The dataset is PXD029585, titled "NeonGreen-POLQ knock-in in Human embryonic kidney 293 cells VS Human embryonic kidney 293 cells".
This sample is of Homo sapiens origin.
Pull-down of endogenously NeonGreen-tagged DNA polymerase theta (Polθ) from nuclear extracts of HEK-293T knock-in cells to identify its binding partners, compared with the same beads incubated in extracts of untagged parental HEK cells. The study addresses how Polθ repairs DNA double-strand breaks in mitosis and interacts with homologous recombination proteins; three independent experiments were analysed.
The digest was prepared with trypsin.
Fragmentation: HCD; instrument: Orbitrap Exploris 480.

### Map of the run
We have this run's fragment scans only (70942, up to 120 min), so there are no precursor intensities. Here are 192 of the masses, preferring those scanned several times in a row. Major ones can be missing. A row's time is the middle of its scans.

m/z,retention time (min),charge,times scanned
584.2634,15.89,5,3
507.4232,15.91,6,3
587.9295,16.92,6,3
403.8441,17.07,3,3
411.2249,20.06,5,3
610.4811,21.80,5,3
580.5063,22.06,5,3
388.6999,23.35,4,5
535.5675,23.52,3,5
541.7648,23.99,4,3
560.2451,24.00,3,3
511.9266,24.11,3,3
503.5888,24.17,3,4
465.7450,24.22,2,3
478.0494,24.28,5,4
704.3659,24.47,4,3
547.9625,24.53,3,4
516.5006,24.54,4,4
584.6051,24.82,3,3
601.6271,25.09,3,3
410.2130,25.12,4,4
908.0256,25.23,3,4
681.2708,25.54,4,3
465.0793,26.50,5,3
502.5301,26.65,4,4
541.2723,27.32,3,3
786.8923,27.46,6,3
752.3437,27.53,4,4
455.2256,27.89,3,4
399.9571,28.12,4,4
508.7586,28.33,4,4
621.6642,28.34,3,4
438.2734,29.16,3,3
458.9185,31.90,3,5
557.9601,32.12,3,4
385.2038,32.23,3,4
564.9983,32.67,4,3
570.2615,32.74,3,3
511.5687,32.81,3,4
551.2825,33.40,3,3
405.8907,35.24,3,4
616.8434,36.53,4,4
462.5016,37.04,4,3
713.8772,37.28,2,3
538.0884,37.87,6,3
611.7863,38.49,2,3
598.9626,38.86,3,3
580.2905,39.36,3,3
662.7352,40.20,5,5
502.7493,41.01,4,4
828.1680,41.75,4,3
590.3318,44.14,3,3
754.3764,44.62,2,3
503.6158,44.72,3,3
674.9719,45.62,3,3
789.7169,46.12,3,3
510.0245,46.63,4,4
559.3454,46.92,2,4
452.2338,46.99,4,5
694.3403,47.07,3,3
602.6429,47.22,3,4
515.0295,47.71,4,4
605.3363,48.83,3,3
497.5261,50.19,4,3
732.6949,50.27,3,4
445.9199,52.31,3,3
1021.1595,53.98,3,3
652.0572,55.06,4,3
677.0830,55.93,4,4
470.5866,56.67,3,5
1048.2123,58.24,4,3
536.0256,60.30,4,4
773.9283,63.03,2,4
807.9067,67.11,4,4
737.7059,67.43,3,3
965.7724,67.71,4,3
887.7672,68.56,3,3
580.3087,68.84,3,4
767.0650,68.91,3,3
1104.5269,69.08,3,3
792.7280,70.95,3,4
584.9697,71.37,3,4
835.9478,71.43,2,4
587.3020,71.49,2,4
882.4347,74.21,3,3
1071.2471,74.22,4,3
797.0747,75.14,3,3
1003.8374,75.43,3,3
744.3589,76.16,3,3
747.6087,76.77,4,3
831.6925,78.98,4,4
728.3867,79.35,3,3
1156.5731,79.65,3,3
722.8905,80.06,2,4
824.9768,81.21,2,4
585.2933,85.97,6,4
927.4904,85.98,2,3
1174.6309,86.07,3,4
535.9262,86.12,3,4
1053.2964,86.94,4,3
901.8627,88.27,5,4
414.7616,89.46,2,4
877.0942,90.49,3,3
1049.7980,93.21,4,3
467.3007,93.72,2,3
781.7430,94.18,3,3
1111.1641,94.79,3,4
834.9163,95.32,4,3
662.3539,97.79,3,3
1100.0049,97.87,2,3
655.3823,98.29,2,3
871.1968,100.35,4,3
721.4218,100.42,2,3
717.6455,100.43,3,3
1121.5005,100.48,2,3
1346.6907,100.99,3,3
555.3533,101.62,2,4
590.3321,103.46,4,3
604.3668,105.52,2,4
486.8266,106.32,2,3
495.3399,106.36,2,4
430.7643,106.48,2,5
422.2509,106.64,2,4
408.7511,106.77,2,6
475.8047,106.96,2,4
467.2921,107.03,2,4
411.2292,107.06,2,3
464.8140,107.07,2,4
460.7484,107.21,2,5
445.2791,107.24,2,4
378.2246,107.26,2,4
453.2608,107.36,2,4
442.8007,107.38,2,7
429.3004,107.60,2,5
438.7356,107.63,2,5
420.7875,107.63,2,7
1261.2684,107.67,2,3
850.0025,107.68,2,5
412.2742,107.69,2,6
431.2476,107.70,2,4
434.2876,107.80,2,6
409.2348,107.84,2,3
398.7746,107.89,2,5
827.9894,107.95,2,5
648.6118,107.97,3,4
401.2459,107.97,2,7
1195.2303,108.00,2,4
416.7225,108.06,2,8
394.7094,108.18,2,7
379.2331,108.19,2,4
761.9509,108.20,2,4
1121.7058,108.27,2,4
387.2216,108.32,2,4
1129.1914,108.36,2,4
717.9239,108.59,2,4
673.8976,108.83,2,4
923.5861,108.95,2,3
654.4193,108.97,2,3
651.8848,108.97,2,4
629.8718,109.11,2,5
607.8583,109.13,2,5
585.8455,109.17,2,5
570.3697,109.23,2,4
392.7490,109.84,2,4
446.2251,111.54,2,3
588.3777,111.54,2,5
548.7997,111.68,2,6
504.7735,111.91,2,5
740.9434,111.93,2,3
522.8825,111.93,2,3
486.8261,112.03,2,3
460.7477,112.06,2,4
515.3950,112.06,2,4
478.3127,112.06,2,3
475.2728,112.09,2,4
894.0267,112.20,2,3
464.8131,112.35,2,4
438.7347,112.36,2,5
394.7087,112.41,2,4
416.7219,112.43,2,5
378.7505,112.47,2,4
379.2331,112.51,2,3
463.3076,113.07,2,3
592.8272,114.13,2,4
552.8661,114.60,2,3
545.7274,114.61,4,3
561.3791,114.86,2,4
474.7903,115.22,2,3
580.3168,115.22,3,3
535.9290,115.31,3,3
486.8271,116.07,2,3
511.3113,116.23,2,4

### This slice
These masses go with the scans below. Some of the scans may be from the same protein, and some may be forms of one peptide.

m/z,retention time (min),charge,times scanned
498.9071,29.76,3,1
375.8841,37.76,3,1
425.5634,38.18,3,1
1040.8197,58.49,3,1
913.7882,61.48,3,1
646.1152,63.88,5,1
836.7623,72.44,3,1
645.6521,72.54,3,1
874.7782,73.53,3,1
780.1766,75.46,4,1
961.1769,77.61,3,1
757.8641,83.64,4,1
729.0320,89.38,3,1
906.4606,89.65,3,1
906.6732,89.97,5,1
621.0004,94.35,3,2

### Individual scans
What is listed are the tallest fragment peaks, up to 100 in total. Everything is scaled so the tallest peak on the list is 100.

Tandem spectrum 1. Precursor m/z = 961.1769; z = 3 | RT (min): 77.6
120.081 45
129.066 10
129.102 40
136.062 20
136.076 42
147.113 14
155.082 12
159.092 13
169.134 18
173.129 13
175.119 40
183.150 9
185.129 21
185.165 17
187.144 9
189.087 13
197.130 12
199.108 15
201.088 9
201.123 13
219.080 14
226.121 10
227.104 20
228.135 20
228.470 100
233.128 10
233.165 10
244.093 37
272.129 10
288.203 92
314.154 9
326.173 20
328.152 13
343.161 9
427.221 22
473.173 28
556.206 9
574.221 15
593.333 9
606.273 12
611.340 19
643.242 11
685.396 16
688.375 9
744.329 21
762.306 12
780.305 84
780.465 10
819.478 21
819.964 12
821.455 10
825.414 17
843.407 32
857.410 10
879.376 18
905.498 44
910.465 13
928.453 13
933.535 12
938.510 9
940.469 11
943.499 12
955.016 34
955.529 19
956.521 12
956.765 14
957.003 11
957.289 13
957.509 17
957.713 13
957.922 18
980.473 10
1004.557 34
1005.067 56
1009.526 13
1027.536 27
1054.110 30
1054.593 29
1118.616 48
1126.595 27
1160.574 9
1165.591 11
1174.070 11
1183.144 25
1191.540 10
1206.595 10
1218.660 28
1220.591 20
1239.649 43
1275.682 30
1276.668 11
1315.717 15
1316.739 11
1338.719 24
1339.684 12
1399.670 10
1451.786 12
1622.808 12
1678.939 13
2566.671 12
Rank 1: MSINAEEVVVGDLVEVKGGDRIPADLR
Assignment confidence: near certain, 99%
From: Sodium/potassium-transporting ATPase subunit alpha-1 (ATP1A1, P05023)
Assignments: 175.119 -> y1 | 219.080 -> b2 | 288.203 -> y2 | 314.154 -> b3-H2O | 819.478 -> y15++ | 905.498 -> y17++ | 938.510 -> y8-NH3 | 955.016 -> y18++ | 955.529 -> y8 | 1004.557 -> y19++ | 1005.067 -> y19++ 13C | 1054.110 -> y20++ | 1118.616 -> y21++ | 1183.144 -> y22++ | 1218.660 -> y23++ | 1275.682 -> y24++

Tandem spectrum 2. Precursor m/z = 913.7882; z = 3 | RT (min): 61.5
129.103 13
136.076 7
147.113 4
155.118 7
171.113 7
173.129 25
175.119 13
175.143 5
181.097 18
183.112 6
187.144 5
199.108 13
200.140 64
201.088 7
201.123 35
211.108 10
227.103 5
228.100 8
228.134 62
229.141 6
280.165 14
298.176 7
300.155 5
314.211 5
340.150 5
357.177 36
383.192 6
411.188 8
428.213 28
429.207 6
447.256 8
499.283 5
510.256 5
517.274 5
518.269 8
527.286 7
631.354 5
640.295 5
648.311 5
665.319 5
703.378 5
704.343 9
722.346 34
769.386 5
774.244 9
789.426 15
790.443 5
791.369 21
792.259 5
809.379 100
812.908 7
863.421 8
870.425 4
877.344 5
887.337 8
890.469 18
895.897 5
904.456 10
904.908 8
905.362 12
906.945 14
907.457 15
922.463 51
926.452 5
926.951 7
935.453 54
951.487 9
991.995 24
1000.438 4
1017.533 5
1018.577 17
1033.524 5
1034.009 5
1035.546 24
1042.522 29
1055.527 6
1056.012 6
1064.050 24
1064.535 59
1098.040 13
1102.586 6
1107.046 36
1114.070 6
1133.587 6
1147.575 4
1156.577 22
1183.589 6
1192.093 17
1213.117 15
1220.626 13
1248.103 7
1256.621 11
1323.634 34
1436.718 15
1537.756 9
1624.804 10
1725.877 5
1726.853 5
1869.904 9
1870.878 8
Rank 1: NLEAVETLGSTSTICSDKTGTLTQNR
Assignment confidence: near certain, 99%
From: Sodium/potassium-transporting ATPase subunit alpha-1 (ATP1A1, P05023) (or a close relative)
Assignments: 171.113 -> int AV | 175.119 -> y1 | 200.140 -> a2 | 201.088 -> int EA | 211.108 -> b2-NH3 | 228.134 -> b2 | 300.155 -> int EAV | 340.150 -> b3-NH3 | 357.177 -> b3 | 411.188 -> b4-NH3 | 428.213 -> b4 | 510.256 -> b5-NH3 | 518.269 -> y4 | 527.286 -> b5 | 631.354 -> y5 | 769.386 -> y14++ | 789.426 -> y7 | 812.908 -> y15++ | 863.421 -> y16++ | 890.469 -> y8 | 906.945 -> y17++ | 926.452 -> y18-H2O++ | 926.951 -> y18-NH3++ | 935.453 -> y18++ | 991.995 -> y19++ | 1018.577 -> y9 | 1033.524 -> y20-H2O++ | 1034.009 -> y20-NH3++ | 1042.522 -> y20++ | 1098.040 -> y21-H2O++ | 1107.046 -> y21++ | 1133.587 -> y10 | 1147.575 -> y22-H2O++ | 1156.577 -> y22++ | 1183.589 -> y23-NH3++ | 1192.093 -> y23++ | 1220.626 -> y11 | 1248.103 -> y24-NH3++ | 1256.621 -> y24++ | 1323.634 -> y12 | 1436.718 -> y13 | 1537.756 -> y14 | 1624.804 -> y15 | 1869.904 -> y18
Probable second peptide in the scan: TVLPTVPESPEEEVKASQLSVQQNK, charge 3, m/z 913.15; its peaks: 147.113 -> y1 | 201.123 -> b2 | 314.211 -> b3 | 517.274 -> y4 | 703.378 -> y6 | 1102.586 -> y10

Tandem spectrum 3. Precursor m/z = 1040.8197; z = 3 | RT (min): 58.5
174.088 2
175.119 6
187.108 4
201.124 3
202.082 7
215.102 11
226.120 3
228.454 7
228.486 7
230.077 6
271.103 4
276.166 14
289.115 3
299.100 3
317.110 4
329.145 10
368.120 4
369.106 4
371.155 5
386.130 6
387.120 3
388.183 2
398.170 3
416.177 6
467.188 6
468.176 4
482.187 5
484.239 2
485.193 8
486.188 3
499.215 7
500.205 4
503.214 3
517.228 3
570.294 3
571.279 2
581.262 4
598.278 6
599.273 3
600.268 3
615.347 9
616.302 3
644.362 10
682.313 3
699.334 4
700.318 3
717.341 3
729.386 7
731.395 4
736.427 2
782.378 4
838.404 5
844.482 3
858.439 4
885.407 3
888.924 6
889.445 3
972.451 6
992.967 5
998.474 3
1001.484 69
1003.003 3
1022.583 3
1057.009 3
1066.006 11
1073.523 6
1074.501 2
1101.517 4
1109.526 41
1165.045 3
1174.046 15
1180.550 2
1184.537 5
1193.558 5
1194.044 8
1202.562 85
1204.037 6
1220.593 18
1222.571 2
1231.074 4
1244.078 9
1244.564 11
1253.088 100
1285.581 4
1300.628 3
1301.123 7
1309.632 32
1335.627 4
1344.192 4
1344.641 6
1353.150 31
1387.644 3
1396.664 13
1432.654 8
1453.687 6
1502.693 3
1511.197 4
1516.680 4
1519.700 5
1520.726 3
Rank 1: VDNSSLTGESEPQTRSPDFTNENPLETR
Assignment confidence: near certain, 99%
From: Sodium/potassium-transporting ATPase subunit alpha-1 (ATP1A1, P05023)
Assignments: 174.088 -> int NS-CO | 175.119 -> y1 | 187.108 -> a2 | 201.124 -> int SL | 202.082 -> int NS | 215.102 -> b2 | 226.120 -> int PQ | 230.077 -> int DN | 271.103 -> int NSS-H2O | 276.166 -> y2 | 289.115 -> int NSS | 299.100 -> int DNS-H2O | 317.110 -> int DNS | 329.145 -> b3 | 388.183 -> y3-NH3 | 398.170 -> b4-H2O | 416.177 -> b4 | 485.193 -> b5-H2O | 486.188 -> b5-NH3 | 503.214 -> b5 | 598.278 -> b6-H2O | 599.273 -> b6-NH3 | 615.347 -> y5 | 616.302 -> b6 | 699.334 -> b7-H2O | 700.318 -> b7-NH3 | 717.341 -> b7 | 729.386 -> y6 | 838.404 -> y14++ | 858.439 -> y7 | 885.407 -> b9-H2O | 888.924 -> y15++ | 992.967 -> y17-NH3++ | 1001.484 -> y17++ | 1057.009 -> y18-H2O++ | 1066.006 -> y18++ | 1073.523 -> y9 | 1109.526 -> y19++ | 1165.045 -> y20-H2O++ | 1174.046 -> y20++ | 1193.558 -> y21-H2O++ | 1194.044 -> y21-NH3++ | 1202.562 -> y21++ | 1220.593 -> y10 | 1244.078 -> y22-H2O++ | 1244.564 -> b23-H2O++ | 1253.088 -> y22++ | 1300.628 -> y23-H2O++ | 1301.123 -> y23-NH3++ | 1309.632 -> y23++ | 1335.627 -> y11 | 1344.641 -> y24-NH3++ | 1353.150 -> y24++ | 1387.644 -> y25-H2O++ | 1396.664 -> y25++ | 1432.654 -> y12 | 1453.687 -> y26++ | 1502.693 -> y13-NH3 | 1511.197 -> y27++ | 1519.700 -> y13

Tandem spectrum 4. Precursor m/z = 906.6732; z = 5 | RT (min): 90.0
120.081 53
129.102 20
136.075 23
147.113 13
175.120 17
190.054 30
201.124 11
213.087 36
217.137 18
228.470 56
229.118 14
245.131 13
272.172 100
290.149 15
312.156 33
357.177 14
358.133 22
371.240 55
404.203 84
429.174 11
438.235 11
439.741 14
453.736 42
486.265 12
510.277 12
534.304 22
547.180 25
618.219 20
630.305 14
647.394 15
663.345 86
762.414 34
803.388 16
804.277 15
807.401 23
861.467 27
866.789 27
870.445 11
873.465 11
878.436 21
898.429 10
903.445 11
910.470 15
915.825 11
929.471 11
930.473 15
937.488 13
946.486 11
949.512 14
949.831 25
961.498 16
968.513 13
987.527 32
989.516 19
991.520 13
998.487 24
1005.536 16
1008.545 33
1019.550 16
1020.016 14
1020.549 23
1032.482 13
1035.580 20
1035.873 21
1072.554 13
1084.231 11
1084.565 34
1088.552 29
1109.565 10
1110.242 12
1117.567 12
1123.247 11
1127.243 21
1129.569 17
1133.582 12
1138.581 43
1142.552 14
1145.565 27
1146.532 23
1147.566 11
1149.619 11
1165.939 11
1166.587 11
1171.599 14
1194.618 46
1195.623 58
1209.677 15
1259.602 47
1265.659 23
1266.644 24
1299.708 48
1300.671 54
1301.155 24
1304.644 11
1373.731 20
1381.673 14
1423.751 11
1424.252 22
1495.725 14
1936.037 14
Rank 1: IDQLDREQFNPDVITFPIIVHFGIRPAQLSYAGDPQYQK
Assignment confidence: very likely, 90%
From: Ribonuclease 3 (DROSHA, Q9NRR4)
Assignments: 120.081 -> imm. F | 129.102 -> y1-H2O | 136.075 -> imm. Y | 147.113 -> y1 | 201.124 -> a2 | 229.118 -> b2 | 312.156 -> int PDV | 357.177 -> b3 | 438.235 -> y3 | 630.305 -> b10++ | 663.345 -> y5 | 866.789 -> y23+++ | 915.825 -> y24+++ | 937.488 -> y17-H2O++ | 946.486 -> y17++ | 949.512 -> y25+++ | 998.487 -> b8 | 1020.016 -> y18++ | 1088.552 -> y19++ | 1117.567 -> a9 | 1129.569 -> y20-NH3++ | 1145.565 -> b9 | 1194.618 -> y21++ | 1259.602 -> b10 | 1299.708 -> y23++ | 1423.751 -> y25++ | 1424.252 -> y25++ 13C

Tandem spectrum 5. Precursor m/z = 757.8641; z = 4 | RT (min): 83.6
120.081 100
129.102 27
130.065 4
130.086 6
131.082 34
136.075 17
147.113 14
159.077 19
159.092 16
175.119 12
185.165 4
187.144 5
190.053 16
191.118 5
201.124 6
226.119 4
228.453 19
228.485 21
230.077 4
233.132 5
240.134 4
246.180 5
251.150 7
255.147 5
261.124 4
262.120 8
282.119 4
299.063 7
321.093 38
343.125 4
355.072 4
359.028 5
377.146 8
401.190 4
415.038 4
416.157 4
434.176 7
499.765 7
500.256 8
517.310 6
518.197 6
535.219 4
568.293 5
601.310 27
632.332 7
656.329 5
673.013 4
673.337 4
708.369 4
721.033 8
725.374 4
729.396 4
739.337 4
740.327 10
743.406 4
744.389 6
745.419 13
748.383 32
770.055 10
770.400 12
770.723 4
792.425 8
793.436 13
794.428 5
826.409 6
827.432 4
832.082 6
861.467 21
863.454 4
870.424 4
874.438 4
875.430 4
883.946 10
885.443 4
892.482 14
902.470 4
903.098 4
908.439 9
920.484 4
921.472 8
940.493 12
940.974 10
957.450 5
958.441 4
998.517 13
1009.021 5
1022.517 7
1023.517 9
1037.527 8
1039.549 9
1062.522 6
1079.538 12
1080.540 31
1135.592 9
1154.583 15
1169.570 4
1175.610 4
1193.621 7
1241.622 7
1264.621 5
Rank 1: SAFNDWFSGHLNFQIEHHLFPTMPR
Assignment confidence: near certain, 99%
From: Acyl-CoA (8-3)-desaturase (FADS1, O60427)
Assignments: 120.081 -> imm. F | 131.082 -> a2 | 159.077 -> b2 | 159.092 -> imm. W | 175.119 -> y1 | 230.077 -> int ND | 251.150 -> int HL | 255.147 -> y2-NH3 | 262.120 -> int FN | 282.119 -> int SGH | 377.146 -> int FND | 416.157 -> int NDW | 499.765 -> y8++ | 518.197 -> b5-NH3 | 535.219 -> b5 | 568.293 -> y9++ | 601.310 -> y5 | 673.013 -> y16+++ | 721.033 -> y18+++ | 744.389 -> y12-H2O++ | 748.383 -> y6 | 770.055 -> y19+++ | 832.082 -> y20+++ | 861.467 -> y7 | 870.424 -> y21+++ | 875.430 -> y14-NH3++ | 883.946 -> y14++ | 908.439 -> y22+++ | 940.493 -> y15++ | 957.450 -> y23+++ | 998.517 -> y8 | 1009.021 -> y16++ | 1037.527 -> y17++ | 1135.592 -> y9 | 1154.583 -> y19++ | 1264.621 -> y10

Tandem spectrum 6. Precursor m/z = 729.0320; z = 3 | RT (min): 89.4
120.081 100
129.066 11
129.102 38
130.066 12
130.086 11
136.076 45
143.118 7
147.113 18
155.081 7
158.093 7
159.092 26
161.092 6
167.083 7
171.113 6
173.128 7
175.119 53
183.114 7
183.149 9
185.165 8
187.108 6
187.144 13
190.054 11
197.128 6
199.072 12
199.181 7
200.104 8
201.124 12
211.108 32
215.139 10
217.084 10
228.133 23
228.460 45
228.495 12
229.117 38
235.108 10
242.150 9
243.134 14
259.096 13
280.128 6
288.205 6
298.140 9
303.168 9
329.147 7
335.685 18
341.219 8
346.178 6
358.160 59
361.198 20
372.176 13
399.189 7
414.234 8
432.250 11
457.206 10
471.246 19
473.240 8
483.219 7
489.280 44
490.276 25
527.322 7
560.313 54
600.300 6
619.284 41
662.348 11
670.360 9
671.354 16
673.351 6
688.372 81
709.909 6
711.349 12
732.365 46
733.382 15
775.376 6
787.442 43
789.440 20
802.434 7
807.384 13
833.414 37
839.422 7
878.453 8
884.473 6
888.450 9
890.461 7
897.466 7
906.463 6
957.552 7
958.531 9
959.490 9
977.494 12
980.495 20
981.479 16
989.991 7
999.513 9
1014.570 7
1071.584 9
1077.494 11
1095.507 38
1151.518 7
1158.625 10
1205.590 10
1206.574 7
Rank 1: ESVTFKDVAIDFTLEEWR
Assignment confidence: near certain, 99%
From: Zinc finger protein 624 (ZNF624, Q9P2J8)
Assignments: 120.081 -> imm. F | 158.093 -> y1-NH3 | 159.092 -> imm. W | 175.119 -> y1 | 199.072 -> b2-H2O | 217.084 -> b2 | 298.140 -> b3-H2O | 361.198 -> y2 | 372.176 -> int LEE | 399.189 -> b4-H2O | 414.234 -> int KDVA | 619.284 -> y4 | 732.365 -> y5 | 807.384 -> b7 | 833.414 -> y6 | 839.422 -> b15-H2O++ | 888.450 -> b8-H2O | 906.463 -> b8 | 959.490 -> b9-H2O | 977.494 -> b9 | 980.495 -> y7 | 1077.494 -> y8-H2O | 1095.507 -> y8 | 1205.590 -> b11

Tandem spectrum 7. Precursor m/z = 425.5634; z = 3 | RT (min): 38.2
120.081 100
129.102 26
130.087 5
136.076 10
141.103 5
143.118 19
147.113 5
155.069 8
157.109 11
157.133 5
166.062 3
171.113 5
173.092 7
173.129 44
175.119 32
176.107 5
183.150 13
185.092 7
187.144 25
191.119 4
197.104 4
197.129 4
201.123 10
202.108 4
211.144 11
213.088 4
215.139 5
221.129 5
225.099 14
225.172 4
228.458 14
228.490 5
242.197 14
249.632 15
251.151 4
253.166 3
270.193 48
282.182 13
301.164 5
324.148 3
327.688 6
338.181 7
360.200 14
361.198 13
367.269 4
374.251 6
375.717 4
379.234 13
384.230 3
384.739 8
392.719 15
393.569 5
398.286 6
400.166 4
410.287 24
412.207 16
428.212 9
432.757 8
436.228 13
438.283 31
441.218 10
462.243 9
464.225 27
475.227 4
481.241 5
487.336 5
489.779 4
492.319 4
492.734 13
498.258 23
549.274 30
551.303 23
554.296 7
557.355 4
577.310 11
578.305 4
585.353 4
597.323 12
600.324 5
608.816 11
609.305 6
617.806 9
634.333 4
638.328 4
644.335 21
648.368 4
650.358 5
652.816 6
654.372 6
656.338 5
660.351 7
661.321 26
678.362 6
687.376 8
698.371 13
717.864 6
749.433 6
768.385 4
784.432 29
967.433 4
Rank 1: RGSYLTVHWR
Assignment confidence: near certain, 99%
From: Zinc finger protein 624 (ZNF624, Q9P2J8)
Assignments: 136.076 -> imm. Y | 157.109 -> y1-H2O | 175.119 -> y1 | 197.104 -> b2-NH3 | 249.632 -> y3++ | 301.164 -> b3 | 361.198 -> y2 | 436.228 -> a4 | 464.225 -> b4 | 498.258 -> y3 | 577.310 -> b5 | 597.323 -> y4 | 650.358 -> a6 | 660.351 -> b6-H2O | 678.362 -> b6 | 698.371 -> y5
Probable second peptide in the scan: RLPAFTLSHLESHRDGQR, charge 5, m/z 424.83; its peaks: 270.193 -> b2 | 360.200 -> y3 | 438.283 -> b4 | 475.227 -> y4 | 585.353 -> b5 | 768.385 -> y6

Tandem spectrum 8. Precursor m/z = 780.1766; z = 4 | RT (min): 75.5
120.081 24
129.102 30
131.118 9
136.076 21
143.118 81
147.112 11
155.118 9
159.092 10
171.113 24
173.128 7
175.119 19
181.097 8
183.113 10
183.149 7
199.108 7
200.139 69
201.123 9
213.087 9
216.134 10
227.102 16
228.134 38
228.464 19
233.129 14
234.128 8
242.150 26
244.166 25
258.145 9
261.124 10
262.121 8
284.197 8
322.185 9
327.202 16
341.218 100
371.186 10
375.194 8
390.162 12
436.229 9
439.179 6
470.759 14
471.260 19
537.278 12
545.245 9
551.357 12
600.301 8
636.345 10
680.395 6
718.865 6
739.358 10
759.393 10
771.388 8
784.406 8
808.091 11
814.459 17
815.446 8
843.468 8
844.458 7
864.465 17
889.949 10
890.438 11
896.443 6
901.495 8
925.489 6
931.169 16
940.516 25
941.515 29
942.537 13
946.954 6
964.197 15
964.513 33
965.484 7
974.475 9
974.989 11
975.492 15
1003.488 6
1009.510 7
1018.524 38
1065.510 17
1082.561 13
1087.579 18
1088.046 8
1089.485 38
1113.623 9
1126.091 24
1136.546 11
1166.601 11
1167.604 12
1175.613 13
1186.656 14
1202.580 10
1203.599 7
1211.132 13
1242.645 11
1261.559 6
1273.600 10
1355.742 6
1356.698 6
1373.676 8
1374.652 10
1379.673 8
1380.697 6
Rank 1: NLVSLGLAVSKPDMISHLENGKGPWVTVR
Assignment confidence: near certain, 99%
From: Zinc finger protein 624 (ZNF624, Q9P2J8)
Assignments: 159.092 -> imm. W | 175.119 -> y1 | 200.139 -> a2 | 228.134 -> b2 | 242.150 -> int GLA | 258.145 -> int SLG | 322.185 -> y5-NH3++ | 327.202 -> b3 | 680.395 -> b7-NH3 | 814.459 -> y7 | 864.465 -> y24+++ | 931.169 -> y26+++ | 942.537 -> y8 | 964.197 -> y27+++ | 1009.510 -> y18-H2O++ | 1018.524 -> y18++ | 1082.561 -> y19++ | 1113.623 -> y10 | 1126.091 -> y20++ | 1166.601 -> y21-H2O++ | 1175.613 -> y21++ | 1211.132 -> y22++ | 1242.645 -> y11 | 1355.742 -> y12
Probable second peptide in the scan: GILQELFLNKESPHEPDPEPYEPIPPK, charge 4, m/z 779.15; its peaks: 147.112 -> y1 | 171.113 -> b2 | 244.166 -> y2 | 284.197 -> b3 | 341.218 -> y3 | 551.357 -> y5 | 940.516 -> y8

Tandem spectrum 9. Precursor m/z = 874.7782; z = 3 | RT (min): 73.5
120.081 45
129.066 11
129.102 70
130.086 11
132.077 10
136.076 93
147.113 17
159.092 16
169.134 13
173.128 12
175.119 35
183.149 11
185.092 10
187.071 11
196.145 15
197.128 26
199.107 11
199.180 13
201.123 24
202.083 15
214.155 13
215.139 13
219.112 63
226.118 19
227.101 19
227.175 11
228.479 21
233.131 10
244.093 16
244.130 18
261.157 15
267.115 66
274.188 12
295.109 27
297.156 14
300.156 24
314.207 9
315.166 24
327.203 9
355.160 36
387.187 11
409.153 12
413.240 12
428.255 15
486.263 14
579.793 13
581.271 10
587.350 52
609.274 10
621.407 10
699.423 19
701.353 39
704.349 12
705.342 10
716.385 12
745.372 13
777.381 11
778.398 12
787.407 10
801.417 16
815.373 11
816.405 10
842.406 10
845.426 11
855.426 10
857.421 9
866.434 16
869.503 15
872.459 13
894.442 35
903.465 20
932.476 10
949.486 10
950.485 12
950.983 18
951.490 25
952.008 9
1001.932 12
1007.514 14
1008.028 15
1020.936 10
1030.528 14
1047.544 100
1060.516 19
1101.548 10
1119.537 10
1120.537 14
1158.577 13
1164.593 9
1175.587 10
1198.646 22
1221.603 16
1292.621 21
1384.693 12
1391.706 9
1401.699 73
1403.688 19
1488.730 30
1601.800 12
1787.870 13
Rank 1: YMNSLLIGELSPEQPSFEPTKNK
Assignment confidence: near certain, 99%
From: Acyl-CoA (8-3)-desaturase (FADS1, O60427)
Assignments: 120.081 -> imm. F | 129.102 -> y1-H2O | 130.086 -> y1-NH3 | 136.076 -> imm. Y | 147.113 -> y1 | 173.128 -> int SL-CO | 185.092 -> int SP | 187.071 -> int GE | 199.107 -> int PT | 199.180 -> int LL-CO | 201.123 -> int SL | 202.083 -> int NS | 226.118 -> int QP | 227.101 -> int PE | 227.175 -> int LL | 244.130 -> y2-NH3 | 261.157 -> y2 | 267.115 -> a2 | 295.109 -> b2 | 297.156 -> int NSL-H2O | 300.156 -> int IGE | 314.207 -> int SLL | 315.166 -> int NSL | 327.203 -> int PTK | 355.160 -> int PEQ | 387.187 -> int GELS | 409.153 -> b3 | 413.240 -> int LIGE | 579.793 -> y10-NH3++ | 581.271 -> a5 | 587.350 -> y5 | 609.274 -> b5 | 701.353 -> y12++ | 704.349 -> b6-H2O | 705.342 -> b6-NH3 | 716.385 -> y6 | 801.417 -> y14++ | 857.421 -> y15-NH3++ | 894.442 -> y16++ | 932.476 -> y8-H2O | 950.485 -> y8 | 950.983 -> y17++ | 951.490 -> y17++ 13C | 1007.514 -> y18++ | 1030.528 -> y9-NH3 | 1047.544 -> y9 | 1158.577 -> y10-NH3 | 1164.593 -> y21++ | 1175.587 -> y10 | 1221.603 -> b11 | 1384.693 -> y12-NH3 | 1401.699 -> y12 | 1488.730 -> y13 | 1601.800 -> y14 | 1787.870 -> y16

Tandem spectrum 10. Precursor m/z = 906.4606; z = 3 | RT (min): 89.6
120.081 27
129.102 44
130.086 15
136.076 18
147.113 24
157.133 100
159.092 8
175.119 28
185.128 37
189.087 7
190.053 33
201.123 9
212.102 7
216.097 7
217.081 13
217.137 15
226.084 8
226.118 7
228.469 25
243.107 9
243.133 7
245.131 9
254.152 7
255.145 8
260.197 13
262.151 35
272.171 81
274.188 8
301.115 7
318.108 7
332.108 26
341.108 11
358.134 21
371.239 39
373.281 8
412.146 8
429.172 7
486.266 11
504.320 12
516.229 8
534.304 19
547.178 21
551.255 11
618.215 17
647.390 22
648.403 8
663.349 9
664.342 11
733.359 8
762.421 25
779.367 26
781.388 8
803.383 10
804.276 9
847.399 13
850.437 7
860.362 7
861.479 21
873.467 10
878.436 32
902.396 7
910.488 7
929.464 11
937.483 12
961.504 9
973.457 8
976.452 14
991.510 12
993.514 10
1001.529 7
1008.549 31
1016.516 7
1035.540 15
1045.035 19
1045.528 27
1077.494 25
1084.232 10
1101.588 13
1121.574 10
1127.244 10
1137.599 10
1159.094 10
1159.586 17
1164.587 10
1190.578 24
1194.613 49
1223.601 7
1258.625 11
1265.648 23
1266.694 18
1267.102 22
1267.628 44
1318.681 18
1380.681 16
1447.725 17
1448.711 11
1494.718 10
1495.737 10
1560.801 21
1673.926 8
Rank 1: AISEDLSQEAILEKLTENGLWDSR
Assignment confidence: near certain, 99%
From: Zinc finger protein 624 (ZNF624, Q9P2J8)
Assignments: 157.133 -> a2 | 159.092 -> imm. W | 175.119 -> y1 | 185.128 -> b2 | 254.152 -> b3-H2O | 262.151 -> y2 | 301.115 -> int ENG | 332.108 -> int SED | 516.229 -> b5 | 733.359 -> y6 | 847.399 -> y7 | 937.483 -> y16++ | 973.457 -> b9 | 976.452 -> y8 | 1001.529 -> y17++ | 1045.035 -> y18++ | 1045.528 -> y18++ 13C | 1077.494 -> y9 | 1101.588 -> y19++ | 1159.094 -> y20++ | 1159.586 -> y20++ 13C | 1190.578 -> y10 | 1223.601 -> y21++ | 1258.625 -> y22-NH3++ | 1267.102 -> y22++ | 1318.681 -> y11 | 1447.725 -> y12 | 1560.801 -> y13

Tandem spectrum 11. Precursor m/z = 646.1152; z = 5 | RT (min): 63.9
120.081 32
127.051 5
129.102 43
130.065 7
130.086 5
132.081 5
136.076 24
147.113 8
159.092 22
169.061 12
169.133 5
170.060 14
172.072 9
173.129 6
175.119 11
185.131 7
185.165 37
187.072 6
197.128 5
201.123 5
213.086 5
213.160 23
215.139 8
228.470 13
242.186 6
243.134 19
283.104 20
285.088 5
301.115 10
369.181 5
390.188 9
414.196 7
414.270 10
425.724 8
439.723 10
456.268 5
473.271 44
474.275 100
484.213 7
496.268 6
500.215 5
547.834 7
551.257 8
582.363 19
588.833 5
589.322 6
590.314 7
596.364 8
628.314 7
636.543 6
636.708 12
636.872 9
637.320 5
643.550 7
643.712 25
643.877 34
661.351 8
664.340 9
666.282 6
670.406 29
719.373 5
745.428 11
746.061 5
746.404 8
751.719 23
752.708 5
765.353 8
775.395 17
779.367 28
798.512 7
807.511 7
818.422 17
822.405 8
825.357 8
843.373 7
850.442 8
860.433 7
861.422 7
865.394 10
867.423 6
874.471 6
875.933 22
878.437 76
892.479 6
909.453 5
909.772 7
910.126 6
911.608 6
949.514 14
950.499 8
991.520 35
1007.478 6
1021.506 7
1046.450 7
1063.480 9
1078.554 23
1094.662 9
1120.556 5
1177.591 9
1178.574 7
Rank 1: EKEPEETMPDKNEEEEEELLKPVWIR
Assignment confidence: very likely, 90%
From: Ribonuclease 3 (DROSHA, Q9NRR4)
Assignments: 159.092 -> imm. W | 175.119 -> y1 | 369.181 -> b3-H2O | 474.275 -> y3 | 670.406 -> y5 | 719.373 -> y17+++ | 751.719 -> y18+++ | 798.512 -> y6 | 825.357 -> b7-H2O | 843.373 -> b7 | 1078.554 -> y17++

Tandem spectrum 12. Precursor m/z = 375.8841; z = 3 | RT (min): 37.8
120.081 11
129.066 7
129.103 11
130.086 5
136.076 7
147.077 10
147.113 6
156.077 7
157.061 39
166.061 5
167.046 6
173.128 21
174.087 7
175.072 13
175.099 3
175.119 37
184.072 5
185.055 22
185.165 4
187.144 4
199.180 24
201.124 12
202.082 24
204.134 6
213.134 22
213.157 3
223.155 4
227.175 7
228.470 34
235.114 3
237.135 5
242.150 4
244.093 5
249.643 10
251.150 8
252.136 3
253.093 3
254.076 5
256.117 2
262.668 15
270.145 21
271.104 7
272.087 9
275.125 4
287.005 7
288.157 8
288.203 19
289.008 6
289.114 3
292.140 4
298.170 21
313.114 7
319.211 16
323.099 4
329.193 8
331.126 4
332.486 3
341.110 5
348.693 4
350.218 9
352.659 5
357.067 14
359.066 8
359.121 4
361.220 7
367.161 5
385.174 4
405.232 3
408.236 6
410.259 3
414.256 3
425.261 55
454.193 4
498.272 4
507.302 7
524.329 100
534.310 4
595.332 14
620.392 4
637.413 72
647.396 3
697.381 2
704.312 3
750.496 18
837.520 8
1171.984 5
Rank 1: SNSSLIVHIR
Assignment confidence: near certain, 99%
From: Zinc finger protein 624 (ZNF624, Q9P2J8)
Assignments: 147.077 -> int SS-CO | 157.061 -> int SS-H2O | 173.128 -> int SL-CO | 174.087 -> a2 | 175.072 -> int SS | 175.119 -> y1 | 184.072 -> b2-H2O | 185.055 -> b2-NH3 | 185.165 -> int IV-CO | 199.180 -> int LI-CO | 201.124 -> int SL | 202.082 -> b2 | 213.134 -> y3++ | 213.157 -> int IV | 223.155 -> int HI-CO | 227.175 -> int LI | 237.135 -> int VH | 251.150 -> int HI | 262.668 -> y4++ | 270.145 -> int SSL-H2O | 271.104 -> b3-H2O | 272.087 -> b3-NH3 | 288.157 -> int SSL | 288.203 -> y2 | 289.114 -> b3 | 319.211 -> y5++ | 350.218 -> int IVH | 359.121 -> b4-NH3 | 408.236 -> y3-NH3 | 410.259 -> y7-H2O++ | 425.261 -> y3 | 507.302 -> y4-NH3 | 524.329 -> y4 | 620.392 -> y5-NH3 | 637.413 -> y5 | 750.496 -> y6

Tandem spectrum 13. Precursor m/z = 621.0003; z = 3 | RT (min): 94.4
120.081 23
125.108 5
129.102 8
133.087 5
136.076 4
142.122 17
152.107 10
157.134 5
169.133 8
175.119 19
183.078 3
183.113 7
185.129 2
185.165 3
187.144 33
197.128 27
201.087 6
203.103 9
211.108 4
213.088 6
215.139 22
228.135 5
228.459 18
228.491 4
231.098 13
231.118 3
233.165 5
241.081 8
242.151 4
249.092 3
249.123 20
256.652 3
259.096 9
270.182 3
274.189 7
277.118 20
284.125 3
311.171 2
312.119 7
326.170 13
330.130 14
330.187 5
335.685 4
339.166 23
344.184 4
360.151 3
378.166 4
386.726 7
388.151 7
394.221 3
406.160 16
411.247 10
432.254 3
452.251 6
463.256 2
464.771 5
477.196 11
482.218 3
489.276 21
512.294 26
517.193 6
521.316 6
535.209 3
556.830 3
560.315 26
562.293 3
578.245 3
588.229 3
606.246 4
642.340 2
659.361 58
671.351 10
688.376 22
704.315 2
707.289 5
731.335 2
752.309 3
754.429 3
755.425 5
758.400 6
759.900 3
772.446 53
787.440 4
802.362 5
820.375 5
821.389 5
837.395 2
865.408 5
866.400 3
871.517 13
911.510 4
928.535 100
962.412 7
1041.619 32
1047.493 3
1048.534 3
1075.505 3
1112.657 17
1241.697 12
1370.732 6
Rank 1: LTEFEEAIGVIFTHVR
Assignment confidence: near certain, 99%
From: Ribonuclease 3 (DROSHA, Q9NRR4)
Assignments: 120.081 -> imm. F | 157.134 -> int AI-CO | 175.119 -> y1 | 183.078 -> int EA-H2O | 185.129 -> int AI | 187.144 -> a2 | 197.128 -> b2-H2O | 201.087 -> int EA | 203.103 -> int TE-CO | 213.088 -> int TE-H2O | 215.139 -> b2 | 231.098 -> int TE | 242.151 -> int AIG | 249.123 -> int FT | 256.652 -> y4++ | 270.182 -> int IGV | 274.189 -> y2 | 277.118 -> int EF | 312.119 -> int EEA-H2O | 326.170 -> b3-H2O | 330.130 -> int EEA | 330.187 -> y5++ | 344.184 -> b3 | 378.166 -> int TEF | 386.726 -> y6++ | 388.151 -> int EFE-H2O | 394.221 -> y3-NH3 | 406.160 -> int EFE | 411.247 -> y3 | 464.771 -> y8++ | 477.196 -> int FEEA | 512.294 -> y4 | 521.316 -> y9++ | 556.830 -> y10++ | 642.340 -> y5-NH3 | 659.361 -> y5 | 731.335 -> b6-H2O | 754.429 -> y6-H2O | 755.425 -> y6-NH3 | 772.446 -> y6 | 802.362 -> b7-H2O | 820.375 -> b7 | 871.517 -> y7 | 911.510 -> y8-NH3 | 928.535 -> y8 | 1041.619 -> y9 | 1112.657 -> y10 | 1241.697 -> y11 | 1370.732 -> y12

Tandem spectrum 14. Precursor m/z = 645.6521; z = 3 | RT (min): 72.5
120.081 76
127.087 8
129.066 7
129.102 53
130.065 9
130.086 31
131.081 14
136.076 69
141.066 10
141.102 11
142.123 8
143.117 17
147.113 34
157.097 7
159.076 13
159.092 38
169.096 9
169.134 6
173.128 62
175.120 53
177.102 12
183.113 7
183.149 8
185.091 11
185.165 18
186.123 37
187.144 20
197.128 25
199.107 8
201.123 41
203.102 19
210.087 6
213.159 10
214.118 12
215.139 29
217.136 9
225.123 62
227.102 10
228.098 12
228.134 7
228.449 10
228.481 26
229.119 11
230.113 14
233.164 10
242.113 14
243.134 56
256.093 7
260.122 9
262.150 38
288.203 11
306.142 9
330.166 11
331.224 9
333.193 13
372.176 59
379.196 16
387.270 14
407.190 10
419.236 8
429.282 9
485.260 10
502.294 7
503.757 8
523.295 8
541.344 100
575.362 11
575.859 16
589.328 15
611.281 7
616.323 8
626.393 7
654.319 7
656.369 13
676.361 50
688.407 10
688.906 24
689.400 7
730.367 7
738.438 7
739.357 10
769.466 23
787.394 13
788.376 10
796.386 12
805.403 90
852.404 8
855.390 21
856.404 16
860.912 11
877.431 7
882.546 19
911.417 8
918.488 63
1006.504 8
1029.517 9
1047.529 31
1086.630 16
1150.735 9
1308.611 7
Rank 1: LTENGLWDSRMEGLWK
Assignment confidence: very likely, 90%
From: Zinc finger protein 624 (ZNF624, Q9P2J8)
Assignments: 129.102 -> y1-H2O | 130.086 -> y1-NH3 | 147.113 -> y1 | 159.092 -> imm. W | 187.144 -> a2 | 197.128 -> b2-H2O | 215.139 -> b2 | 333.193 -> y2 | 503.757 -> y8++ | 654.319 -> y10++ | 730.367 -> y12-H2O++ | 739.357 -> y12++ | 787.394 -> y13-H2O++ | 796.386 -> y13++ | 852.404 -> y14-NH3++ | 860.912 -> y14++ | 911.417 -> y15++ | 1006.504 -> y8

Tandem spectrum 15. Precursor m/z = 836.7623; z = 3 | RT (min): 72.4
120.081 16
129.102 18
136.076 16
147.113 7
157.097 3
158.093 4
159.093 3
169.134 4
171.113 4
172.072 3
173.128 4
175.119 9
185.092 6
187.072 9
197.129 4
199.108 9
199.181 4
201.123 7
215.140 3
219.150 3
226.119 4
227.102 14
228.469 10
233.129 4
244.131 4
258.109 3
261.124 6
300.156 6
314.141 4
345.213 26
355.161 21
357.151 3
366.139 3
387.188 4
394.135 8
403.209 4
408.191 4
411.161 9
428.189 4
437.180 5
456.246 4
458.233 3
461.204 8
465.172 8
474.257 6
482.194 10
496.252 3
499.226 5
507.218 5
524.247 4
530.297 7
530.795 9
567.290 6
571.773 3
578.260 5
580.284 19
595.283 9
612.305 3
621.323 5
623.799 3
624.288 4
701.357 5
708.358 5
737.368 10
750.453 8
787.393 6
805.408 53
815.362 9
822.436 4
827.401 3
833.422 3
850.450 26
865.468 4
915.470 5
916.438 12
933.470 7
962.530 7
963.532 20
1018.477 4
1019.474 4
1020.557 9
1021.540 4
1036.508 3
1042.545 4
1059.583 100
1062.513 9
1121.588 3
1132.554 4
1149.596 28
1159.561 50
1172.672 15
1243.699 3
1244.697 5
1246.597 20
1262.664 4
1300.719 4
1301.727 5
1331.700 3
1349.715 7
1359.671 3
Rank 1: KYMNSLLIGELSPEQPSFEPTK
Assignment confidence: near certain, 99%
From: Acyl-CoA (8-3)-desaturase (FADS1, O60427)
Assignments: 120.081 -> imm. F | 129.102 -> y1-H2O | 136.076 -> imm. Y | 147.113 -> y1 | 157.097 -> int SP-CO | 171.113 -> int IG | 173.128 -> int SL-CO | 185.092 -> int SP | 187.072 -> int GE | 199.108 -> int PT | 201.123 -> int SL | 226.119 -> int QP | 227.102 -> int PE | 258.109 -> int EQ | 300.156 -> int IGE | 345.213 -> y3 | 355.161 -> int PEQ | 387.188 -> int GELS | 403.209 -> y7++ | 456.246 -> y4-H2O | 458.233 -> y8-H2O++ | 461.204 -> int PSFE | 474.257 -> y4 | 571.773 -> y10-NH3++ | 580.284 -> y10++ | 621.323 -> y5 | 623.799 -> y11++ | 624.288 -> b5 | 708.358 -> y6 | 737.368 -> b6 | 787.393 -> y7-H2O | 805.408 -> y7 | 833.422 -> b7-NH3 | 850.450 -> b7 | 916.438 -> y8-NH3 | 933.470 -> y8 | 963.532 -> b8 | 1020.557 -> b9 | 1062.513 -> y9 | 1149.596 -> b10 | 1159.561 -> y10 | 1246.597 -> y11 | 1331.700 -> b12-H2O | 1349.715 -> b12 | 1359.671 -> y12
Probable second peptide in the scan: AANNGALPPDLSYIVR, charge 2, m/z 835.95; its peaks: 175.119 -> y1 | 428.189 -> b5 | 499.226 -> b6 | 750.453 -> y6 | 962.530 -> y8 | 1059.583 -> y9 | 1172.672 -> y10 | 1243.699 -> y11 | 1300.719 -> y12

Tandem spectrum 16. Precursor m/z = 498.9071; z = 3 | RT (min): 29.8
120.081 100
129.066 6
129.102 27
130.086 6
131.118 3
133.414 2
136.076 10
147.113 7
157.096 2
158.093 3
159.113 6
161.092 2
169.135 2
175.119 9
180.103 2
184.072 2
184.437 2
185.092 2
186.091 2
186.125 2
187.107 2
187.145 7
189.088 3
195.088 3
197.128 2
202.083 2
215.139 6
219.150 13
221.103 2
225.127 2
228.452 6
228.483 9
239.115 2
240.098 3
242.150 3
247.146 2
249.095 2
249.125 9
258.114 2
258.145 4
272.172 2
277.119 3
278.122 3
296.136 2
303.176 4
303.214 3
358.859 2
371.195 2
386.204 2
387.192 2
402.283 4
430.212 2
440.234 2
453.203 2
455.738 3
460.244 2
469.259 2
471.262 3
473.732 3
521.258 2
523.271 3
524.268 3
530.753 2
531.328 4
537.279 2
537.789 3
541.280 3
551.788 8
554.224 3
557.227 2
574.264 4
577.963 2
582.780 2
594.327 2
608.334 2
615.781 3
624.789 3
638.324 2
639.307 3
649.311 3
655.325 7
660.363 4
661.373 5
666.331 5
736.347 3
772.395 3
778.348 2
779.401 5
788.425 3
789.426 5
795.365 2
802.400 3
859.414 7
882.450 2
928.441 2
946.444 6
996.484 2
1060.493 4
Rank 1: VFTSNSGFNTHQR
Assignment confidence: near certain, 99%
From: Zinc finger protein 624 (ZNF624, Q9P2J8)
Assignments: 120.081 -> imm. F | 158.093 -> y1-NH3 | 161.092 -> int TS-CO | 175.119 -> y1 | 184.072 -> int SN-H2O | 189.088 -> int TS | 202.083 -> int SN | 219.150 -> a2 | 221.103 -> int TH-H2O | 239.115 -> int TH | 247.146 -> b2 | 249.125 -> int FT | 303.176 -> y2 | 430.212 -> y7++ | 440.234 -> y3 | 473.732 -> y8++ | 523.271 -> y4-H2O | 524.268 -> y4-NH3 | 530.753 -> y9++ | 541.280 -> y4 | 574.264 -> y10++ | 615.781 -> y11-H2O++ | 624.789 -> y11++ | 655.325 -> y5 | 802.400 -> y6 | 859.414 -> y7 | 928.441 -> y8-H2O | 946.444 -> y8 | 1060.493 -> y9
Probable second peptide in the scan: FELQHGTEEQQEEVRK, charge 4, m/z 497.49; its peaks: 147.113 -> y1 | 277.119 -> b2 | 303.214 -> y2 | 402.283 -> y3 | 531.328 -> y4 | 660.363 -> y5 | 788.425 -> y6

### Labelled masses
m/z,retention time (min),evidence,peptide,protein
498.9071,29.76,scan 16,VFTSNSGFNTHQR,ZNF624
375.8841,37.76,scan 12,SNSSLIVHIR,ZNF624
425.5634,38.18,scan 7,RGSYLTVHWR,ZNF624
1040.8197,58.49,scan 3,VDNSSLTGESEPQTRSPDFTNENPLETR,ATP1A1
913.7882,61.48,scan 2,NLEAVETLGSTSTICSDKTGTLTQNR,ATP1A1 (or a close relative)
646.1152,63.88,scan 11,EKEPEETMPDKNEEEEEELLKPVWIR,DROSHA
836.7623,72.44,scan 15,KYMNSLLIGELSPEQPSFEPTK,FADS1
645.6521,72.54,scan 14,LTENGLWDSRMEGLWK,ZNF624
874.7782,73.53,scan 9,YMNSLLIGELSPEQPSFEPTKNK,FADS1
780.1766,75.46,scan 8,NLVSLGLAVSKPDMISHLENGKGPWVTVR,ZNF624
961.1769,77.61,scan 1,MSINAEEVVVGDLVEVKGGDRIPADLR,ATP1A1
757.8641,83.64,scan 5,SAFNDWFSGHLNFQIEHHLFPTMPR,FADS1
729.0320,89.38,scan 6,ESVTFKDVAIDFTLEEWR,ZNF624
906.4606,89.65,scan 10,AISEDLSQEAILEKLTENGLWDSR,ZNF624
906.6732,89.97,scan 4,IDQLDREQFNPDVITFPIIVHFGIRPAQLSYAGDPQYQK,DROSHA
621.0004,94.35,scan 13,LTEFEEAIGVIFTHVR,DROSHA

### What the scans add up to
- Scans 1, 2 and 3: 3 peptides of Sodium/potassium-transporting ATPase subunit alpha-1 (ATP1A1, P05023). These scans cover residues 178-204, 213-240 and 360-385 of its 1023 residues. 1 of the peptides could also come from a close relative.
- Scans 4, 11 and 13: 3 peptides of Ribonuclease 3 (DROSHA, Q9NRR4). These scans cover residues 389-414, 754-792 and 1107-1122 of its 1374 residues.
- Scans 5, 9 and 15: 3 peptides of Acyl-CoA (8-3)-desaturase (FADS1, O60427). These scans cover residues 83-106 and 369-393 of its 444 residues.
- Scans 6, 7, 8, 10, 12, 14 and 16: 7 peptides of Zinc finger protein 624 (ZNF624, Q9P2J8). These scans cover residues 52-69, 89-117, 141-170, 483-492, 704-716 and 763-772 of its 865 residues.